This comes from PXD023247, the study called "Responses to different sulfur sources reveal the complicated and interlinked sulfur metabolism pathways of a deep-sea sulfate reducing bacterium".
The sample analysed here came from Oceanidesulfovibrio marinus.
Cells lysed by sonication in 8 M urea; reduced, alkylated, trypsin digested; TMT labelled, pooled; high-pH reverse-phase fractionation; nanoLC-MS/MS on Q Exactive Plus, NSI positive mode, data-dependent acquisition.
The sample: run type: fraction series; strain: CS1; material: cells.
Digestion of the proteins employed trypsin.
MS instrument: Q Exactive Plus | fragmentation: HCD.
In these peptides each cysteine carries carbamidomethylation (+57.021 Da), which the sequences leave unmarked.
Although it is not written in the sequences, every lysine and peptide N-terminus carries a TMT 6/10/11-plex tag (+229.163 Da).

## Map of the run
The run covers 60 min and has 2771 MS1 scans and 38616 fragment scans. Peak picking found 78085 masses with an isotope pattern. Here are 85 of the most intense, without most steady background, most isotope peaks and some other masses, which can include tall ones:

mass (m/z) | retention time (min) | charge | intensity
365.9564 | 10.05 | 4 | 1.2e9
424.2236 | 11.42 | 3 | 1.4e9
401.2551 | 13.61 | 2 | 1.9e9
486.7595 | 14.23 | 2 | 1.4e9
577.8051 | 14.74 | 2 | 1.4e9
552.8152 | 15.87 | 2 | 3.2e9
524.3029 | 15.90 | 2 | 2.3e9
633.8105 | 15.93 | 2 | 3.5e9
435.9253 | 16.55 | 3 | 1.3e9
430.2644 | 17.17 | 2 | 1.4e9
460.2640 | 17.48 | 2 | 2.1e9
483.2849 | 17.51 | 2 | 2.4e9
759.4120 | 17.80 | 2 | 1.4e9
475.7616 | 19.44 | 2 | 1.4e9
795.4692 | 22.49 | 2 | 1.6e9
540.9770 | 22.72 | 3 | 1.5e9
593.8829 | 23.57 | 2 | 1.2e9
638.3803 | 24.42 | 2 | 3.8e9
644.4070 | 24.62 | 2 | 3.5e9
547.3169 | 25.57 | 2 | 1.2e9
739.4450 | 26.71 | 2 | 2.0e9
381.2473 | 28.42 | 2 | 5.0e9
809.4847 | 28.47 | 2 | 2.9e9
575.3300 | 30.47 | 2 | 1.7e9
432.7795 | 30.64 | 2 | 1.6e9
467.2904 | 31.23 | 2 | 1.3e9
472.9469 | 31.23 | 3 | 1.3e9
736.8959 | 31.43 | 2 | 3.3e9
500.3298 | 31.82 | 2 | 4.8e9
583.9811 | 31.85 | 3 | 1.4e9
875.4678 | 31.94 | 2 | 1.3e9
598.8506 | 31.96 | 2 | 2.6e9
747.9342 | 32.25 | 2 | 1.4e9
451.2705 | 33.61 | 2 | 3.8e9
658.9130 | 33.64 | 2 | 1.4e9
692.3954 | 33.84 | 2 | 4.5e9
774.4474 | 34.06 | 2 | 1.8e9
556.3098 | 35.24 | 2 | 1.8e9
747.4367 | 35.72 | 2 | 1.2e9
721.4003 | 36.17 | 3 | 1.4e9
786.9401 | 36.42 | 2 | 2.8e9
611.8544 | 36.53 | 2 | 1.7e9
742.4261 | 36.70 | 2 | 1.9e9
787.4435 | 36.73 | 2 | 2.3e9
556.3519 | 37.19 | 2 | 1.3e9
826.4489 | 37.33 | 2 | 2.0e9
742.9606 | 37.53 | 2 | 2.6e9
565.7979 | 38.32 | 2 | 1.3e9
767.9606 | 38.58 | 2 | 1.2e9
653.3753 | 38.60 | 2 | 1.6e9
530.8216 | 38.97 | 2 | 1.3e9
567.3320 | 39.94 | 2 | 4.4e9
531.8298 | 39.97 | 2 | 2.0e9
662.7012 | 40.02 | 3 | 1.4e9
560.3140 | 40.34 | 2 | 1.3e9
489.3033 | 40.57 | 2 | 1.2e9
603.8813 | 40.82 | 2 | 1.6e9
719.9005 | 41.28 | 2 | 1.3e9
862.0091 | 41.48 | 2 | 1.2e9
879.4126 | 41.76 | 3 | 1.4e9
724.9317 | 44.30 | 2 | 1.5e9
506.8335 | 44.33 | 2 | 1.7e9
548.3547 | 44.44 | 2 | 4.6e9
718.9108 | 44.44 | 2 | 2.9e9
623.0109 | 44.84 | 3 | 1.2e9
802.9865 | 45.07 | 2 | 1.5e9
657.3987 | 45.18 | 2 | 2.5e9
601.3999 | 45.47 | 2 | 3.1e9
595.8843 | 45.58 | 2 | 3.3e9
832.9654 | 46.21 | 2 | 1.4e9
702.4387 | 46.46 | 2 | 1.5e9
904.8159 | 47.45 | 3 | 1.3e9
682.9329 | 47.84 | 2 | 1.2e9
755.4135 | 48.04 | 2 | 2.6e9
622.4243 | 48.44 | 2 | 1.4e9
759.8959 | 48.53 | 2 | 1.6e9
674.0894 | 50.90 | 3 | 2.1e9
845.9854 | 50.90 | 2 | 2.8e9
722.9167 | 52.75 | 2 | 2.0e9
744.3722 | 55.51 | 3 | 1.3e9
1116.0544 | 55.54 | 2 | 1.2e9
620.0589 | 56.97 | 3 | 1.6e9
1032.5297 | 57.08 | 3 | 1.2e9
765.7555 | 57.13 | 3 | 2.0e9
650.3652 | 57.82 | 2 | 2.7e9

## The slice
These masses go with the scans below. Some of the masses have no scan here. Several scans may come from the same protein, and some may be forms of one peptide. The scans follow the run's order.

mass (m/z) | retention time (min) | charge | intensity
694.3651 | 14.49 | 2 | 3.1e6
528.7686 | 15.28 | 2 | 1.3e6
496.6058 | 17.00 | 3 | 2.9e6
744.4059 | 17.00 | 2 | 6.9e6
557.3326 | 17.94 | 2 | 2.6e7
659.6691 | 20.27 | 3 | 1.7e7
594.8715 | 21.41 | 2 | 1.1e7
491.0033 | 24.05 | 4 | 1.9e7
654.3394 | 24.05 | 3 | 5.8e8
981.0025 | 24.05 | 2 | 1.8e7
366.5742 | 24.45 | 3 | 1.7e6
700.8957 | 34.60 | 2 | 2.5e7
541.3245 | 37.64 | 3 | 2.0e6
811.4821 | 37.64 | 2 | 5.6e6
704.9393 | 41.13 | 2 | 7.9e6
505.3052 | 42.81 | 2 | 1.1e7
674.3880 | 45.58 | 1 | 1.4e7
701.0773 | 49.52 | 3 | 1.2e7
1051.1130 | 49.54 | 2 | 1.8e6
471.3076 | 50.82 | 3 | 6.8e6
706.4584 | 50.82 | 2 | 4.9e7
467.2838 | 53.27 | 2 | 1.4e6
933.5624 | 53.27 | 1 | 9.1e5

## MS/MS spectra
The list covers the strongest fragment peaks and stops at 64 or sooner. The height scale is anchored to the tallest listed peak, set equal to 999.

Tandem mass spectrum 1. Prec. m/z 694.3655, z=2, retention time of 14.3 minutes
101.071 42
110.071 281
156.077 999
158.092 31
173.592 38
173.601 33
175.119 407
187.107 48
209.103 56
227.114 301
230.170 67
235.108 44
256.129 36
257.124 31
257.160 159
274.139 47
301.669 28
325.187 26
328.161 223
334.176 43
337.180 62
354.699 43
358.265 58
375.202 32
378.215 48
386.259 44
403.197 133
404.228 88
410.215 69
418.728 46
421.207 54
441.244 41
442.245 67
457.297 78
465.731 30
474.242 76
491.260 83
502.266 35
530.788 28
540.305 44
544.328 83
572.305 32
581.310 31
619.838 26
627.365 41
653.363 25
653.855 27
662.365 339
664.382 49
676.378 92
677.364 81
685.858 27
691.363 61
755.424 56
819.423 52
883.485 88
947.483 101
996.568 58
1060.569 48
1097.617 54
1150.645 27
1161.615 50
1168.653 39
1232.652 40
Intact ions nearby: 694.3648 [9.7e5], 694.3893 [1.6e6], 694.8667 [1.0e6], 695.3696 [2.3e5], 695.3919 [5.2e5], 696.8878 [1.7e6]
Matched peaks: 101.071 imm(Q), 110.071 imm(H), 156.077 y1, 209.103 y2-18, 227.114 y2, 230.170 whole tag, 257.124 int QQ, 328.161 y3, 358.265 a2, 386.259 b2, 441.244 y4, 457.297 b3, 544.328 b4, 627.365 b5-64, 662.365 precursor-64^2, 691.363 b5, 755.424 b6-64, 819.423 b6, 883.485 b7-64, 947.483 b7, 996.568 b8-64, 1060.569 b8, 1097.617 b9-64, 1161.615 b9, 1168.653 b10-64, 1232.652 b10
Possible peptides:
#1 GVASM[Oxidation]QQITAH | very high, 99%
From: Alpha-2-macroglobulin family protein (E8L03_03960, A0ABX6NE97)

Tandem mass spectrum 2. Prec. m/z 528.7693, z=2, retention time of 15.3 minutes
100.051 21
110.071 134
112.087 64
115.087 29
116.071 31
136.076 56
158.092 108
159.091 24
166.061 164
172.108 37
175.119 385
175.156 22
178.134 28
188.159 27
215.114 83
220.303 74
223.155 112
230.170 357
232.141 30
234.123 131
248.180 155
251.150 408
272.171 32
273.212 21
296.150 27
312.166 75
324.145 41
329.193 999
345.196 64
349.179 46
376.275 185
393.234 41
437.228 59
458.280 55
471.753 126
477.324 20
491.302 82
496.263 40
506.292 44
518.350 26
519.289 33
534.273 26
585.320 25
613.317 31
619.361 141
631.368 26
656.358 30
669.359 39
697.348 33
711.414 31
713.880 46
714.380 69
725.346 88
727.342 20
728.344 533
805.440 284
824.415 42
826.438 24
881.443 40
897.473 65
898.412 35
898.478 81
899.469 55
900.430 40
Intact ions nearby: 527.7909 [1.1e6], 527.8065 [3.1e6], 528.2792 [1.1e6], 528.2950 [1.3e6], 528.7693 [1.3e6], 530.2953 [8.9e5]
Matched peaks: 112.087 imm(R-17), 136.076 imm(Y), 158.092 y1-17, 175.119 y1, 215.114 y2-17, 230.170 whole tag, 232.141 y2, 312.166 y3-17, 324.145 y6-17^2, 329.193 y3, 393.234 b1, 585.320 a3, 613.317 b3, 728.344 b4
Possible peptides:
#1 YGYDPGR | high, 95%
From: Alpha-2-macroglobulin family protein (E8L03_03960, A0ABX6NE97)

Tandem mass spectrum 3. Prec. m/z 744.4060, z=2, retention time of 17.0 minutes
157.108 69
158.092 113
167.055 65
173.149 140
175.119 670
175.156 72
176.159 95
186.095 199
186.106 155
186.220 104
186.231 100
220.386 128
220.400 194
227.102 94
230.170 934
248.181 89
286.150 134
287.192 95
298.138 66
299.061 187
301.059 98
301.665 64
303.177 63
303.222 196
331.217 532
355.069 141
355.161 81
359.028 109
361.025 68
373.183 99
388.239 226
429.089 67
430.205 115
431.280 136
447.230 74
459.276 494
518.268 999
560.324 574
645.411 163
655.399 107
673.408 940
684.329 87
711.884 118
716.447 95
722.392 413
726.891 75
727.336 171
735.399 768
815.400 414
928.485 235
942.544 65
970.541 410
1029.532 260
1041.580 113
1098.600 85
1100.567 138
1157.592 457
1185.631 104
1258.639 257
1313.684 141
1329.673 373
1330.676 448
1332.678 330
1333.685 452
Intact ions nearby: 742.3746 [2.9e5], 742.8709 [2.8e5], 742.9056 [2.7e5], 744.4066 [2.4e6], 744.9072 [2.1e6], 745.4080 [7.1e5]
Matched peaks: 157.108 y1-18, 158.092 y1-17, 175.119 y1, 227.102 int PE, 230.170 whole tag, 286.150 y2-17, 298.138 int APE, 303.177 y2, 303.222 a1, 331.217 b1, 355.161 int PEAG, 373.183 y3-17, 388.239 b2, 430.205 y4-17, 431.280 a3, 447.230 y4, 459.276 b3, 518.268 y5, 560.324 b4, 645.411 a5, 655.399 b5-18, 673.408 b5, 727.336 y7-17, 735.399 precursor-18^2, 815.400 y8, 928.485 y9, 942.544 a8, 970.541 b8, 1029.532 y10, 1041.580 b9, 1098.600 b10, 1100.567 y11, 1157.592 y12, 1185.631 b11, 1313.684 b12
Possible peptides:
#1 TGATLAPEAGSQR | very high, 99%
From: TIGR03960 family B12-binding radical SAM protein (E8L03_07685, A0ABX6NF92)

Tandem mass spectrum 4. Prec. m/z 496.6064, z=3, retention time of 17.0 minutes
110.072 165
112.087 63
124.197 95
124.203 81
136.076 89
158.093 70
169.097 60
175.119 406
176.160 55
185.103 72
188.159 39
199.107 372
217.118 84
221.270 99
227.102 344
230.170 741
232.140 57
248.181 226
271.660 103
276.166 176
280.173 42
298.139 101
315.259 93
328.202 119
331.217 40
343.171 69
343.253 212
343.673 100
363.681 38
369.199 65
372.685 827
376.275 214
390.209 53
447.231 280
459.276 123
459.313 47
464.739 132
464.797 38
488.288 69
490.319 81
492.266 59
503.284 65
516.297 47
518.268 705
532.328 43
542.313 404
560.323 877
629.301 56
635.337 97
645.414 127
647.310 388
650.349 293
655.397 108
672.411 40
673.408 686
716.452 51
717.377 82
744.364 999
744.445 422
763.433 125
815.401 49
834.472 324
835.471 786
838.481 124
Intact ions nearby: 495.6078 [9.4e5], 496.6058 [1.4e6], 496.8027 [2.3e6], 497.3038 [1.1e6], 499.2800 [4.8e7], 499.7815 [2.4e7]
Same neutral mass as scan 3, in a different charge state and at about the same time. The peaks in common include scan 3's b1, b3, b4, b5, y1, y4, y5 and y8.
Matched peaks: 112.087 imm(R-17), 158.093 y1-17, 169.097 int AP, 175.119 y1, 199.107 int PE-28, 227.102 int PE, 230.170 whole tag, 298.139 int APE, 331.217 b1, 363.681 y7-18^2, 372.685 y7^2, 390.209 y3, 447.231 y4, 459.276 b3, 518.268 y5, 532.328 a4, 542.313 b4-18, 560.323 b4, 629.301 y6-18, 645.414 a5, 647.310 y6, 655.397 b5-18, 673.408 b5, 716.452 a6, 744.364 y7, 744.445 b6, 815.401 y8
Possible peptides:
#1 TGATLAPEAGSQR | very high, 99%
From: TIGR03960 family B12-binding radical SAM protein (E8L03_07685, A0ABX6NF92)

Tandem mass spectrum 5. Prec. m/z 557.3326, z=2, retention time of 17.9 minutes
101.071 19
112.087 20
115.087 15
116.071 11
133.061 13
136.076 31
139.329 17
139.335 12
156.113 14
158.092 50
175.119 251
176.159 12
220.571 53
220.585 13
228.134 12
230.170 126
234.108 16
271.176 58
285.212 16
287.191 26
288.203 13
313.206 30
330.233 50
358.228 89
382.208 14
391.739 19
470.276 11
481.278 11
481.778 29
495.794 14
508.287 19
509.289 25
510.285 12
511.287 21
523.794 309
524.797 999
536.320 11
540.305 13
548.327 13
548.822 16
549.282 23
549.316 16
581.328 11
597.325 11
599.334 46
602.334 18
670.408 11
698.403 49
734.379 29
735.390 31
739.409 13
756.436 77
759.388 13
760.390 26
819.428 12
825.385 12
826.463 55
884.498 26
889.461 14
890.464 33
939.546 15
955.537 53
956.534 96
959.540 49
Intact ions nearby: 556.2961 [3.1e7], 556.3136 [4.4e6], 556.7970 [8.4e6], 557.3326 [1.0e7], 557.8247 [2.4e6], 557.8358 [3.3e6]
Matched peaks: 101.071 imm(Q), 112.087 imm(R-17), 158.092 y1-17, 175.119 y1, 230.170 whole tag, 271.176 y2-17, 287.191 b1, 288.203 y2, 330.233 a2, 358.228 b2, 548.327 precursor-18^2, 548.822 precursor-17^2, 581.328 b5-18, 599.334 b5, 670.408 a6, 698.403 b6, 739.409 y7-17, 756.436 y7, 826.463 b7, 939.546 b8
Possible peptides:
#1 GAPGSVQIR | very high, 99%
From: Alpha-2-macroglobulin family protein (E8L03_03960, A0ABX6NE97)

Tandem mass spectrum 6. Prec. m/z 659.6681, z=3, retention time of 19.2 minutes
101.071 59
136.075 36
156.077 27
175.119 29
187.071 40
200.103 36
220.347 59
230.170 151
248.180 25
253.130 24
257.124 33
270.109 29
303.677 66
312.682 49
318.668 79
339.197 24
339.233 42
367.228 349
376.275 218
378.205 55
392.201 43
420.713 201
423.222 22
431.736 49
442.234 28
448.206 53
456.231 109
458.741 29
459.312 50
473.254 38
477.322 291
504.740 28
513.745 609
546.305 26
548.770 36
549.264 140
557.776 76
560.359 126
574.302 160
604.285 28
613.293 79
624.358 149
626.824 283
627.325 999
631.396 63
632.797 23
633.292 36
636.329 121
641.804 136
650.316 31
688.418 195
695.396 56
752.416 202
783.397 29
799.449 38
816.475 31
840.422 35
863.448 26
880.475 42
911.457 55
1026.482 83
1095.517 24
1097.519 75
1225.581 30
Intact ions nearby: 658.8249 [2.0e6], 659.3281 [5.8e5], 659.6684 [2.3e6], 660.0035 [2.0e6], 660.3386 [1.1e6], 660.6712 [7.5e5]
Matched peaks: 101.071 imm(Q), 187.071 int AD, 200.103 int AQ, 230.170 whole tag, 257.124 int AQG, 270.109 int PGD, 303.677 y3-18^2, 312.682 y3^2, 318.668 b4^2, 339.197 y4-18^2, 339.233 a1, 367.228 b1, 376.275 y1, 392.201 b5^2, 420.713 b6^2, 431.736 y6-18^2, 456.231 b7^2, 459.312 y2-18, 477.322 y2, 504.740 b8-18^2, 513.745 b8^2, 549.264 b9^2, 560.359 y3-64, 604.285 b10-18^2, 613.293 b10^2, 624.358 y3, 631.396 y4-64, 632.797 b11-18^2, 633.292 b11-17^2, 636.329 b4, 641.804 b11^2, 688.418 y5-64, 695.396 y4, 752.416 y5, 783.397 b5, 816.475 y6-64, 840.422 b6, 863.448 y6-17, 880.475 y6, 911.457 b7, 1026.482 b8, 1097.519 b9, 1225.581 b10
Possible peptides:
#1 HPGDFGADAQGAM[Oxidation]TK | very high, 99%
From: Myoglobin (MB, P68082, Equus caballus), a common contaminant

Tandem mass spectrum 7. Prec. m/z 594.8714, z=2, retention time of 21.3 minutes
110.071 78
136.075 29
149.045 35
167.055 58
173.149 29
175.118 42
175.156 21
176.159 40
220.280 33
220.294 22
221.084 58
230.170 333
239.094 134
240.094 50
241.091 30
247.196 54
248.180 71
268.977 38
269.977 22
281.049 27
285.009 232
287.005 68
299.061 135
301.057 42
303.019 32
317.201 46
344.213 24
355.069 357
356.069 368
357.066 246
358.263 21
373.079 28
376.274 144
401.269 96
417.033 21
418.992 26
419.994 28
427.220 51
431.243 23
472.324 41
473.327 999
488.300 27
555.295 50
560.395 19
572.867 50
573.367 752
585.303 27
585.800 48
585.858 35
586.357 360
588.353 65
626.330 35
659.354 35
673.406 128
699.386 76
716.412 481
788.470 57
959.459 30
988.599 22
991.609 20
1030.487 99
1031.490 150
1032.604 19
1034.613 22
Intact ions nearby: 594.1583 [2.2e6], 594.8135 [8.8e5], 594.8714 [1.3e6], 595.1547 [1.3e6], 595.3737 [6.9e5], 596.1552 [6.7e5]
Matched peaks: no assignments
Possible peptides: unassigned

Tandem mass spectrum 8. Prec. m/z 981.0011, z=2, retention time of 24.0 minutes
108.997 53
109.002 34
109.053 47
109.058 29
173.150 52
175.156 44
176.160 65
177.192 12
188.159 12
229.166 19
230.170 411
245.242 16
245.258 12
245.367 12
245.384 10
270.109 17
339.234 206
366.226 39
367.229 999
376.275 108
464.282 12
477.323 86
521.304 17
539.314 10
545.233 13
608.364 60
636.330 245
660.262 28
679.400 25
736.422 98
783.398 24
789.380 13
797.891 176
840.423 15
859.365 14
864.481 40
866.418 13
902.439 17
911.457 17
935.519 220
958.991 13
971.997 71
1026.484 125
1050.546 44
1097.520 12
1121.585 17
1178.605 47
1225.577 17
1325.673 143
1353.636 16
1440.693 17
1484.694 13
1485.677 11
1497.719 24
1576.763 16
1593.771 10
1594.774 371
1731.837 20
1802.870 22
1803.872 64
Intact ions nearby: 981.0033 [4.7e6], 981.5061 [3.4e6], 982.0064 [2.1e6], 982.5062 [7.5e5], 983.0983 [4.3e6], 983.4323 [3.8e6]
Against scan 6, the neutral mass is about 15.99 Da lighter. The peaks in common include scan 6's b5, b6, b7, b8, b9, b10, y1 and y2. Shifted by that mass: scan 6's y3 to 608.364, y4 to 679.400, y5 to 736.422, y6 to 864.481.
Matched peaks: 230.170 whole tag, 270.109 int PGD, 339.234 a1, 367.229 b1, 376.275 y1, 464.282 b2, 477.323 y2, 521.304 b3, 545.233 int PGDFGA, 608.364 y3, 636.330 b4, 679.400 y4, 736.422 y5, 783.398 b5, 789.380 y14-17^2, 797.891 y14^2, 840.423 b6, 864.481 y6, 911.457 b7, 935.519 y7, 971.997 precursor-18^2, 1026.484 b8, 1050.546 y8, 1097.520 b9, 1121.585 y9, 1178.605 y10, 1225.577 b10, 1325.673 y11, 1353.636 b12, 1440.693 y12, 1497.719 y13, 1576.763 y14-18, 1594.774 y14
Possible peptides:
#1 HPGDFGADAQGAMTK | very high, 99%
From: Myoglobin (MB, P68082, Equus caballus), a common contaminant

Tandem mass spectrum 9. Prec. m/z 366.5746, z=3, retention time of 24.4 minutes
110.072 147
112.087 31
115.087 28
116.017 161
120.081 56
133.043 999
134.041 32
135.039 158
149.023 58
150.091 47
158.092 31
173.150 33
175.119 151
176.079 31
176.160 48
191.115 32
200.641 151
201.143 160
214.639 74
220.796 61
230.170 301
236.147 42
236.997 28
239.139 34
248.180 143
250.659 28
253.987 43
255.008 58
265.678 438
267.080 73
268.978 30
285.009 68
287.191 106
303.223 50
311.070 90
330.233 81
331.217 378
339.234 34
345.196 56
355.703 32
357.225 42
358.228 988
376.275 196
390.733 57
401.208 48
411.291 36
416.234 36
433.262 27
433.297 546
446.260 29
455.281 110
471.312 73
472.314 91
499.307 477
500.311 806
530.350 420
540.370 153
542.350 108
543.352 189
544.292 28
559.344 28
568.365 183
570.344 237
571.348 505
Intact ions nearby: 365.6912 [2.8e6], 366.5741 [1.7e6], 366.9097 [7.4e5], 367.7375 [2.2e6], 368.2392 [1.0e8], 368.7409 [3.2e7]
Matched peaks: 230.170 whole tag, 265.678 y3^2, 287.191 b1, 330.233 a2, 358.228 b2, 376.275 y1, 433.297 y2, 455.281 b3, 530.350 y3, 540.370 a4, 568.365 b4
Possible peptides:
#1 GAPLPGK | very high, 98%
From: Alpha-2-macroglobulin family protein (E8L03_03960, A0ABX6NE97)

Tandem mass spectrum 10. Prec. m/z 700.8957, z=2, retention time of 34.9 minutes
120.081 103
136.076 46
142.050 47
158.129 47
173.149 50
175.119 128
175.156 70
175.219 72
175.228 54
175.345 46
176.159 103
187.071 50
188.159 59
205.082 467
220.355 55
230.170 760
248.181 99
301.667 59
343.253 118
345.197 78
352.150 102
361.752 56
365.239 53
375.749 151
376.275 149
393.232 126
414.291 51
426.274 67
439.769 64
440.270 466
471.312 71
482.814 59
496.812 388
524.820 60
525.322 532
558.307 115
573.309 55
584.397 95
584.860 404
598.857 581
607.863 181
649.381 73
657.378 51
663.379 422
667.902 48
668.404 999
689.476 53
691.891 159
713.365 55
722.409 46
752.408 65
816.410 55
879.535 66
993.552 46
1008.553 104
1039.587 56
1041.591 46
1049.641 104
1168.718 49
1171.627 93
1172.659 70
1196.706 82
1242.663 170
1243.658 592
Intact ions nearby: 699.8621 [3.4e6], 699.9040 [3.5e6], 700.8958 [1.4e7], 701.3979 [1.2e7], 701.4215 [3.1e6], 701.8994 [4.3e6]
Matched peaks: 120.081 imm(F), 136.076 imm(Y), 187.071 y2-18, 205.082 y2, 230.170 whole tag, 352.150 y3, 365.239 a1, 393.232 b1, 496.812 b4^2, 525.322 b5^2, 598.857 b6^2, 663.379 b7^2, 691.891 precursor-18^2, 879.535 b3, 1008.553 y7, 1049.641 b5, 1168.718 a6, 1196.706 b6
Possible peptides:
#1 YKELGFQ[Deamidated]G | very high, 99%
From: Myoglobin (MB, P68082, Equus caballus), a common contaminant

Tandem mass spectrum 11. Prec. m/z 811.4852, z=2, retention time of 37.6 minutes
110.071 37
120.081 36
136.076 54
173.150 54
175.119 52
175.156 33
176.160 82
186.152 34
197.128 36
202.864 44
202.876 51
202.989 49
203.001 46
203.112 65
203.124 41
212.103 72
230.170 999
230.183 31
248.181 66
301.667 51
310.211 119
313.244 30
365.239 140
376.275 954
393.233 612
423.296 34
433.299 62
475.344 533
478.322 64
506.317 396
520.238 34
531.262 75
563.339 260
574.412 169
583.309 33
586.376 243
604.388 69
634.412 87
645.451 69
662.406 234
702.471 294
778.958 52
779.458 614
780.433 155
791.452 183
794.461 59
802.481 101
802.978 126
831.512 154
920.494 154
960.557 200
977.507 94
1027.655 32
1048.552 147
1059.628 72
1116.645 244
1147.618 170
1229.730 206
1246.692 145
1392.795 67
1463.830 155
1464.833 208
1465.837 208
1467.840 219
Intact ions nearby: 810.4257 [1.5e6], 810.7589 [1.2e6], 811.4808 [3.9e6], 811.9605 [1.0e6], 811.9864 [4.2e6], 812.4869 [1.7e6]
Matched peaks: 136.076 imm(Y), 230.170 whole tag, 365.239 a1, 376.275 y1, 393.233 b1, 475.344 y2, 478.322 a2, 506.317 b2, 563.339 b3, 574.412 y3, 634.412 a4, 645.451 y4, 662.406 b4, 702.471 y5, 791.452 b5, 802.481 precursor-18^2, 802.978 precursor-18^2 13C, 831.512 y6, 920.494 b6, 960.557 y7, 977.507 b7, 1048.552 b8, 1059.628 y8, 1116.645 y9, 1147.618 b9, 1229.730 y10, 1246.692 b10
Possible peptides:
#1 YLGVEEGAVVK | very high, 99%
From: TIGR03960 family B12-binding radical SAM protein (E8L03_07685, A0ABX6NF92)

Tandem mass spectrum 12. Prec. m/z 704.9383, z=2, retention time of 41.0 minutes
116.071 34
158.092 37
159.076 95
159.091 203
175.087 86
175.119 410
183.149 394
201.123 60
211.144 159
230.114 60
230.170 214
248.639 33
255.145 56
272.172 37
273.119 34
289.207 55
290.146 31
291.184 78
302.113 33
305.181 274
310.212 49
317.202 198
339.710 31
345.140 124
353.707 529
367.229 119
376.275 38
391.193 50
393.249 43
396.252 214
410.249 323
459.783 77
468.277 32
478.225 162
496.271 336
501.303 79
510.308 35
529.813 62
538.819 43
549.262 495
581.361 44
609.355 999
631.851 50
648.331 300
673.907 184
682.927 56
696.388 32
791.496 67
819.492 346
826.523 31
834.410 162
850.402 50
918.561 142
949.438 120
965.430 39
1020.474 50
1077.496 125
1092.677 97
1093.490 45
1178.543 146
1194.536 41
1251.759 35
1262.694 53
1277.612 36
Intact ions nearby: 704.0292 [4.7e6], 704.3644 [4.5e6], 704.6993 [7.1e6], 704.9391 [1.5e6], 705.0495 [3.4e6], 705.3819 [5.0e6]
Matched peaks: 158.092 y1-17, 175.119 y1, 230.170 whole tag, 255.145 y2-17, 272.172 y2, 289.207 a1, 317.202 b1, 826.523 b6, 1092.677 y10
Possible peptides:
#1 SPVVLTPTLPR | high, 90%
From: Alpha-2-macroglobulin family protein (E8L03_03960, A0ABX6NE97)

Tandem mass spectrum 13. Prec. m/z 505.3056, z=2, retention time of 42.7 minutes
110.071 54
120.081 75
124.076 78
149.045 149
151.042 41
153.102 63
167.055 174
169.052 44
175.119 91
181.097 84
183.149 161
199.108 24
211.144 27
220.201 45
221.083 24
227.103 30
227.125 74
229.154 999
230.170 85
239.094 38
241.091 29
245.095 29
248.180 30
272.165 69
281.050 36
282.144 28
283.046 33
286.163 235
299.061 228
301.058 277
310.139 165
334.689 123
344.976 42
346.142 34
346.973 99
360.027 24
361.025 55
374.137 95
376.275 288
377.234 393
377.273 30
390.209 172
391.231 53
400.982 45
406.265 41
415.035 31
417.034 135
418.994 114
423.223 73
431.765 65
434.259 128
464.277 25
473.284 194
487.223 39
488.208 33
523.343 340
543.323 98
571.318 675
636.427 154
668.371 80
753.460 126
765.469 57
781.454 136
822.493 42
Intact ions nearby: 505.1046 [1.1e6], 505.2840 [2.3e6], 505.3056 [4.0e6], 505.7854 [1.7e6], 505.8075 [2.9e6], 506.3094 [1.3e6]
Matched peaks: 110.071 imm(H), 120.081 imm(F), 211.144 y2-18, 229.154 y2, 230.170 whole tag, 334.689 b4^2, 391.231 b5^2, 406.265 a2, 434.259 b2, 543.323 a3, 571.318 b3, 668.371 b4, 753.460 a5, 781.454 b5
Possible peptides:
#1 GFHPLPL | moderate, 75%
From: TIGR03960 family B12-binding radical SAM protein (E8L03_07685, A0ABX6NF92), if the peptide is right

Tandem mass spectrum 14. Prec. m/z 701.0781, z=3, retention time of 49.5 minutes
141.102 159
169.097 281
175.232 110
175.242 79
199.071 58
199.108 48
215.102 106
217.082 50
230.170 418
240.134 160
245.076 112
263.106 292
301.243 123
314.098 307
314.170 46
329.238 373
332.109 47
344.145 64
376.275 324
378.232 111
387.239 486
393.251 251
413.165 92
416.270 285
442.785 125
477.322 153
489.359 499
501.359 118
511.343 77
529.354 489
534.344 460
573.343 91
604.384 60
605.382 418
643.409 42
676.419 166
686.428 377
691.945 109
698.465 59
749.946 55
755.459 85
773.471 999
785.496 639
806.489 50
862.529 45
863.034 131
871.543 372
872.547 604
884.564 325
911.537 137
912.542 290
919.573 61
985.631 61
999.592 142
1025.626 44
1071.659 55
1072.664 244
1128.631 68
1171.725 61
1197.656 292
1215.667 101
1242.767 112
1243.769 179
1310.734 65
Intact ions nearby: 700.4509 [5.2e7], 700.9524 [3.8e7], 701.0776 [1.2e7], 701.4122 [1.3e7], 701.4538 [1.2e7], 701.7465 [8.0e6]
Matched peaks: 141.102 int PA-28, 169.097 int PA, 199.071 int ES-18, 215.102 int VD, 217.082 int ES, 230.170 whole tag, 240.134 int PAA, 245.076 int DE, 314.098 int DES-18, 314.170 int VVD, 332.109 int DES, 344.145 int VDE, 376.275 y1, 378.232 y6-18^2, 387.239 y6^2, 477.322 y2, 534.344 y3, 573.343 b3, 605.382 y4, 676.419 y5, 686.428 b4, 755.459 y6-18, 773.471 y6, 785.496 b5, 884.564 b6, 999.592 b7, 1128.631 b8, 1197.656 b9-18, 1215.667 b9, 1310.734 b10-18
Possible peptides:
#1 ELTLVVDESLPAAGTK | very high, 99%
From: Alpha-2-macroglobulin family protein (E8L03_03960, A0ABX6NE97)
Likely interfering peptide: VSLPGLDLK, 2+, precursor 700.45. Ions: 416.270 b2, 489.359 y2, 529.354 b3, 604.384 y3, 871.543 y6, 911.537 b7, 1071.659 y8

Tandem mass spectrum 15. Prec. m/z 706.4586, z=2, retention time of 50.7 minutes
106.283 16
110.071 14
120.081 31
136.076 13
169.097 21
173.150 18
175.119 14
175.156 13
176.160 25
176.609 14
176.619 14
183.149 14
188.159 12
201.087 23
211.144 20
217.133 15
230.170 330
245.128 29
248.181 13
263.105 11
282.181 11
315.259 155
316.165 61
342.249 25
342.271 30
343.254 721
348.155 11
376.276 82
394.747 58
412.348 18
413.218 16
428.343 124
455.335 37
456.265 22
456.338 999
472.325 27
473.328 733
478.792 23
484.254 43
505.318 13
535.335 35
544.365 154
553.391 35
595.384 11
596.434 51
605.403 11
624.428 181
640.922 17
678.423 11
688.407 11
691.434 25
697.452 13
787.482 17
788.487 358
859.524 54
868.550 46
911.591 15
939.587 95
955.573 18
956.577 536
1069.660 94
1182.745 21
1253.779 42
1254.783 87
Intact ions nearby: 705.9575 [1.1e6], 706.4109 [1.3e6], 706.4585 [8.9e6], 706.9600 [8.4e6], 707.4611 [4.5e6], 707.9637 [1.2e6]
Matched peaks: 120.081 imm(F), 169.097 int PA, 183.149 int LP-28, 211.144 int LP, 217.133 int PF-28, 230.170 whole tag, 245.128 int PF, 282.181 int LPA, 315.259 a1, 316.165 int APF, 343.254 b1, 376.276 y1, 394.747 y5^2, 413.218 int PAPF, 428.343 a2, 456.338 b2, 473.328 y2, 478.792 y7^2, 484.254 int PAPFA, 535.335 y8^2, 544.365 y3, 553.391 b3, 596.434 a4, 624.428 b4, 691.434 y4, 697.452 precursor-18^2, 788.487 y5, 859.524 y6, 868.550 b6, 911.591 a7, 939.587 b7, 956.577 y7, 1069.660 y8
Possible peptides:
#1 LLPAPFAPK | very high, 99%
From: Alpha-2-macroglobulin family protein (E8L03_03960, A0ABX6NE97)

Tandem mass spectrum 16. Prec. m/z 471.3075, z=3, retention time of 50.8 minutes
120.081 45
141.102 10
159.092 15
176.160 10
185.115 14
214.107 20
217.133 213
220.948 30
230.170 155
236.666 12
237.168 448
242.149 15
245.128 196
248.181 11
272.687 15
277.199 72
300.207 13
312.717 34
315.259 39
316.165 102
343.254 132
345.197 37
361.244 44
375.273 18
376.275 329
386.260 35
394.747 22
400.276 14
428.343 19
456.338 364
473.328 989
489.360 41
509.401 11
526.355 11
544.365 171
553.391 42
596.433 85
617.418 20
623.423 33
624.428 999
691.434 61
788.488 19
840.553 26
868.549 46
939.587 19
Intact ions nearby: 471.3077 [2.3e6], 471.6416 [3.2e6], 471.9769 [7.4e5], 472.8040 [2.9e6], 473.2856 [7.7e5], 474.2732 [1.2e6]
The same neutral mass as scan 15, at another charge and at about the same time. The peaks in common include scan 15's b6, b7, y1, y2, y3, y4, y5 and y5^2.
Matched peaks: 120.081 imm(F), 217.133 int PF-28, 230.170 whole tag, 237.168 y2^2, 245.128 int PF, 272.687 y3^2, 315.259 a1, 316.165 int APF, 343.254 b1, 376.275 y1, 394.747 y5^2, 428.343 a2, 456.338 b2, 473.328 y2, 526.355 y3-18, 544.365 y3, 553.391 b3, 596.433 a4, 624.428 b4, 691.434 y4, 788.488 y5, 840.553 a6, 868.549 b6, 939.587 b7
Possible peptides:
#1 LLPAPFAPK | very high, 99%
From: Alpha-2-macroglobulin family protein (E8L03_03960, A0ABX6NE97)

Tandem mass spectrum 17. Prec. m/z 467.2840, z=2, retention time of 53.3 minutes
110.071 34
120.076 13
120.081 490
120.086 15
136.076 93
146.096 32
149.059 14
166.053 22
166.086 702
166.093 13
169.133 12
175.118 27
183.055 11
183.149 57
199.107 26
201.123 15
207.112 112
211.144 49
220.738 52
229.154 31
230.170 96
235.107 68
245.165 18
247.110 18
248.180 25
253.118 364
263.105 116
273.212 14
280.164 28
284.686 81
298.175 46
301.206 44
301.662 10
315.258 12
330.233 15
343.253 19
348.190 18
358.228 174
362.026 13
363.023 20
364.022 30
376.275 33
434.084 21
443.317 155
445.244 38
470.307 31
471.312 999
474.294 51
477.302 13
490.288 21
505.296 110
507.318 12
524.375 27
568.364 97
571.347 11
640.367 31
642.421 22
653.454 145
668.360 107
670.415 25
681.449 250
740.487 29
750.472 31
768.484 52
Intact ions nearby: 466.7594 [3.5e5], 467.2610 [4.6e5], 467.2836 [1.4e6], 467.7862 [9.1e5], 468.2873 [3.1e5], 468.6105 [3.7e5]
Matched peaks: 120.081 imm(F), 166.086 y1, 183.149 int LP-28, 201.123 int LS, 211.144 int LP, 230.170 whole tag, 235.107 y2-18, 253.118 y2, 273.212 a1, 280.164 int PLS-18, 298.175 int PLS, 301.206 b1, 330.233 a2, 348.190 y3-18, 358.228 b2, 443.317 a3, 445.244 y4-18, 471.312 b3, 568.364 b4, 653.454 a5, 681.449 b5, 740.487 a6, 750.472 b6-18, 768.484 b6
Possible peptides:
#1 AGLPLSF | very high, 99%
From: TIGR03960 family B12-binding radical SAM protein (E8L03_07685, A0ABX6NF92)

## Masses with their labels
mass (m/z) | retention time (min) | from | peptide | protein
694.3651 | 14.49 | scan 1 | GVASM[Oxidation]QQITAH | Alpha-2-macroglobulin family protein (A0ABX6NE97)
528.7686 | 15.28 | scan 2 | YGYDPGR | Alpha-2-macroglobulin family protein (A0ABX6NE97)
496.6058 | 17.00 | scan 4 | TGATLAPEAGSQR | TIGR03960 family B12-binding radical SAM protein (A0ABX6NF92)
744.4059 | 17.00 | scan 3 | TGATLAPEAGSQR | TIGR03960 family B12-binding radical SAM protein (A0ABX6NF92)
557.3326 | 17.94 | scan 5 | GAPGSVQIR | Alpha-2-macroglobulin family protein (A0ABX6NE97)
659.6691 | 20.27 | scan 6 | HPGDFGADAQGAM[Oxidation]TK | MB of Equus caballus, a contaminant
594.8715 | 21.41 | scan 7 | unknown | -
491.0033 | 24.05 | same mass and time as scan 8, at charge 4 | HPGDFGADAQGAMTK | MB of Equus caballus, a contaminant
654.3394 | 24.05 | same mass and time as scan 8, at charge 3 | HPGDFGADAQGAMTK | MB of Equus caballus, a contaminant
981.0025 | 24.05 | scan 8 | HPGDFGADAQGAMTK | MB of Equus caballus, a contaminant
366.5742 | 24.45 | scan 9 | GAPLPGK | Alpha-2-macroglobulin family protein (A0ABX6NE97)
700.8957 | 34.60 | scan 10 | YKELGFQ[Deamidated]G | MB of Equus caballus, a contaminant
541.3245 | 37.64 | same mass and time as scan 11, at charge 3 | YLGVEEGAVVK | TIGR03960 family B12-binding radical SAM protein (A0ABX6NF92)
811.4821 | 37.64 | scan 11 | YLGVEEGAVVK | TIGR03960 family B12-binding radical SAM protein (A0ABX6NF92)
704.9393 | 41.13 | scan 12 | SPVVLTPTLPR | Alpha-2-macroglobulin family protein (A0ABX6NE97)
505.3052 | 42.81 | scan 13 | GFHPLPL (uncertain) | TIGR03960 family B12-binding radical SAM protein (A0ABX6NF92), if the peptide is right
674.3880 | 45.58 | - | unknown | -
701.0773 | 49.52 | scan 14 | ELTLVVDESLPAAGTK | Alpha-2-macroglobulin family protein (A0ABX6NE97)
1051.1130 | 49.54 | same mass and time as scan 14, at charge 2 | ELTLVVDESLPAAGTK | Alpha-2-macroglobulin family protein (A0ABX6NE97)
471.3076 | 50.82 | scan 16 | LLPAPFAPK | Alpha-2-macroglobulin family protein (A0ABX6NE97)
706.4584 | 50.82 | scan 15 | LLPAPFAPK | Alpha-2-macroglobulin family protein (A0ABX6NE97)
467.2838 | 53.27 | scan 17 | AGLPLSF | TIGR03960 family B12-binding radical SAM protein (A0ABX6NF92)
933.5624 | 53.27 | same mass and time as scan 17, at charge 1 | AGLPLSF | TIGR03960 family B12-binding radical SAM protein (A0ABX6NF92)

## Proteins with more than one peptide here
- Scans 1, 2, 5, 9, 12, 14, 15 and 16: 7 peptides of Alpha-2-macroglobulin family protein (E8L03_03960, A0ABX6NE97). These scans cover residues 182-190, 251-266, 716-722, 749-757, 820-830, 844-850 and 1212-1222 of its 1882 residues.
- Scans 3, 4, 11 and 17: 3 peptides of TIGR03960 family B12-binding radical SAM protein (E8L03_07685, A0ABX6NF92). These scans cover residues 14-24, 347-359 and 688-694 of its 865 residues. Scan 13 may belong here too.
- Scans 6, 8 and 10: 2 peptides of Myoglobin (MB, P68082, Equus caballus), a common contaminant. These scans cover residues 120-134 and 147-154 of its 154 residues.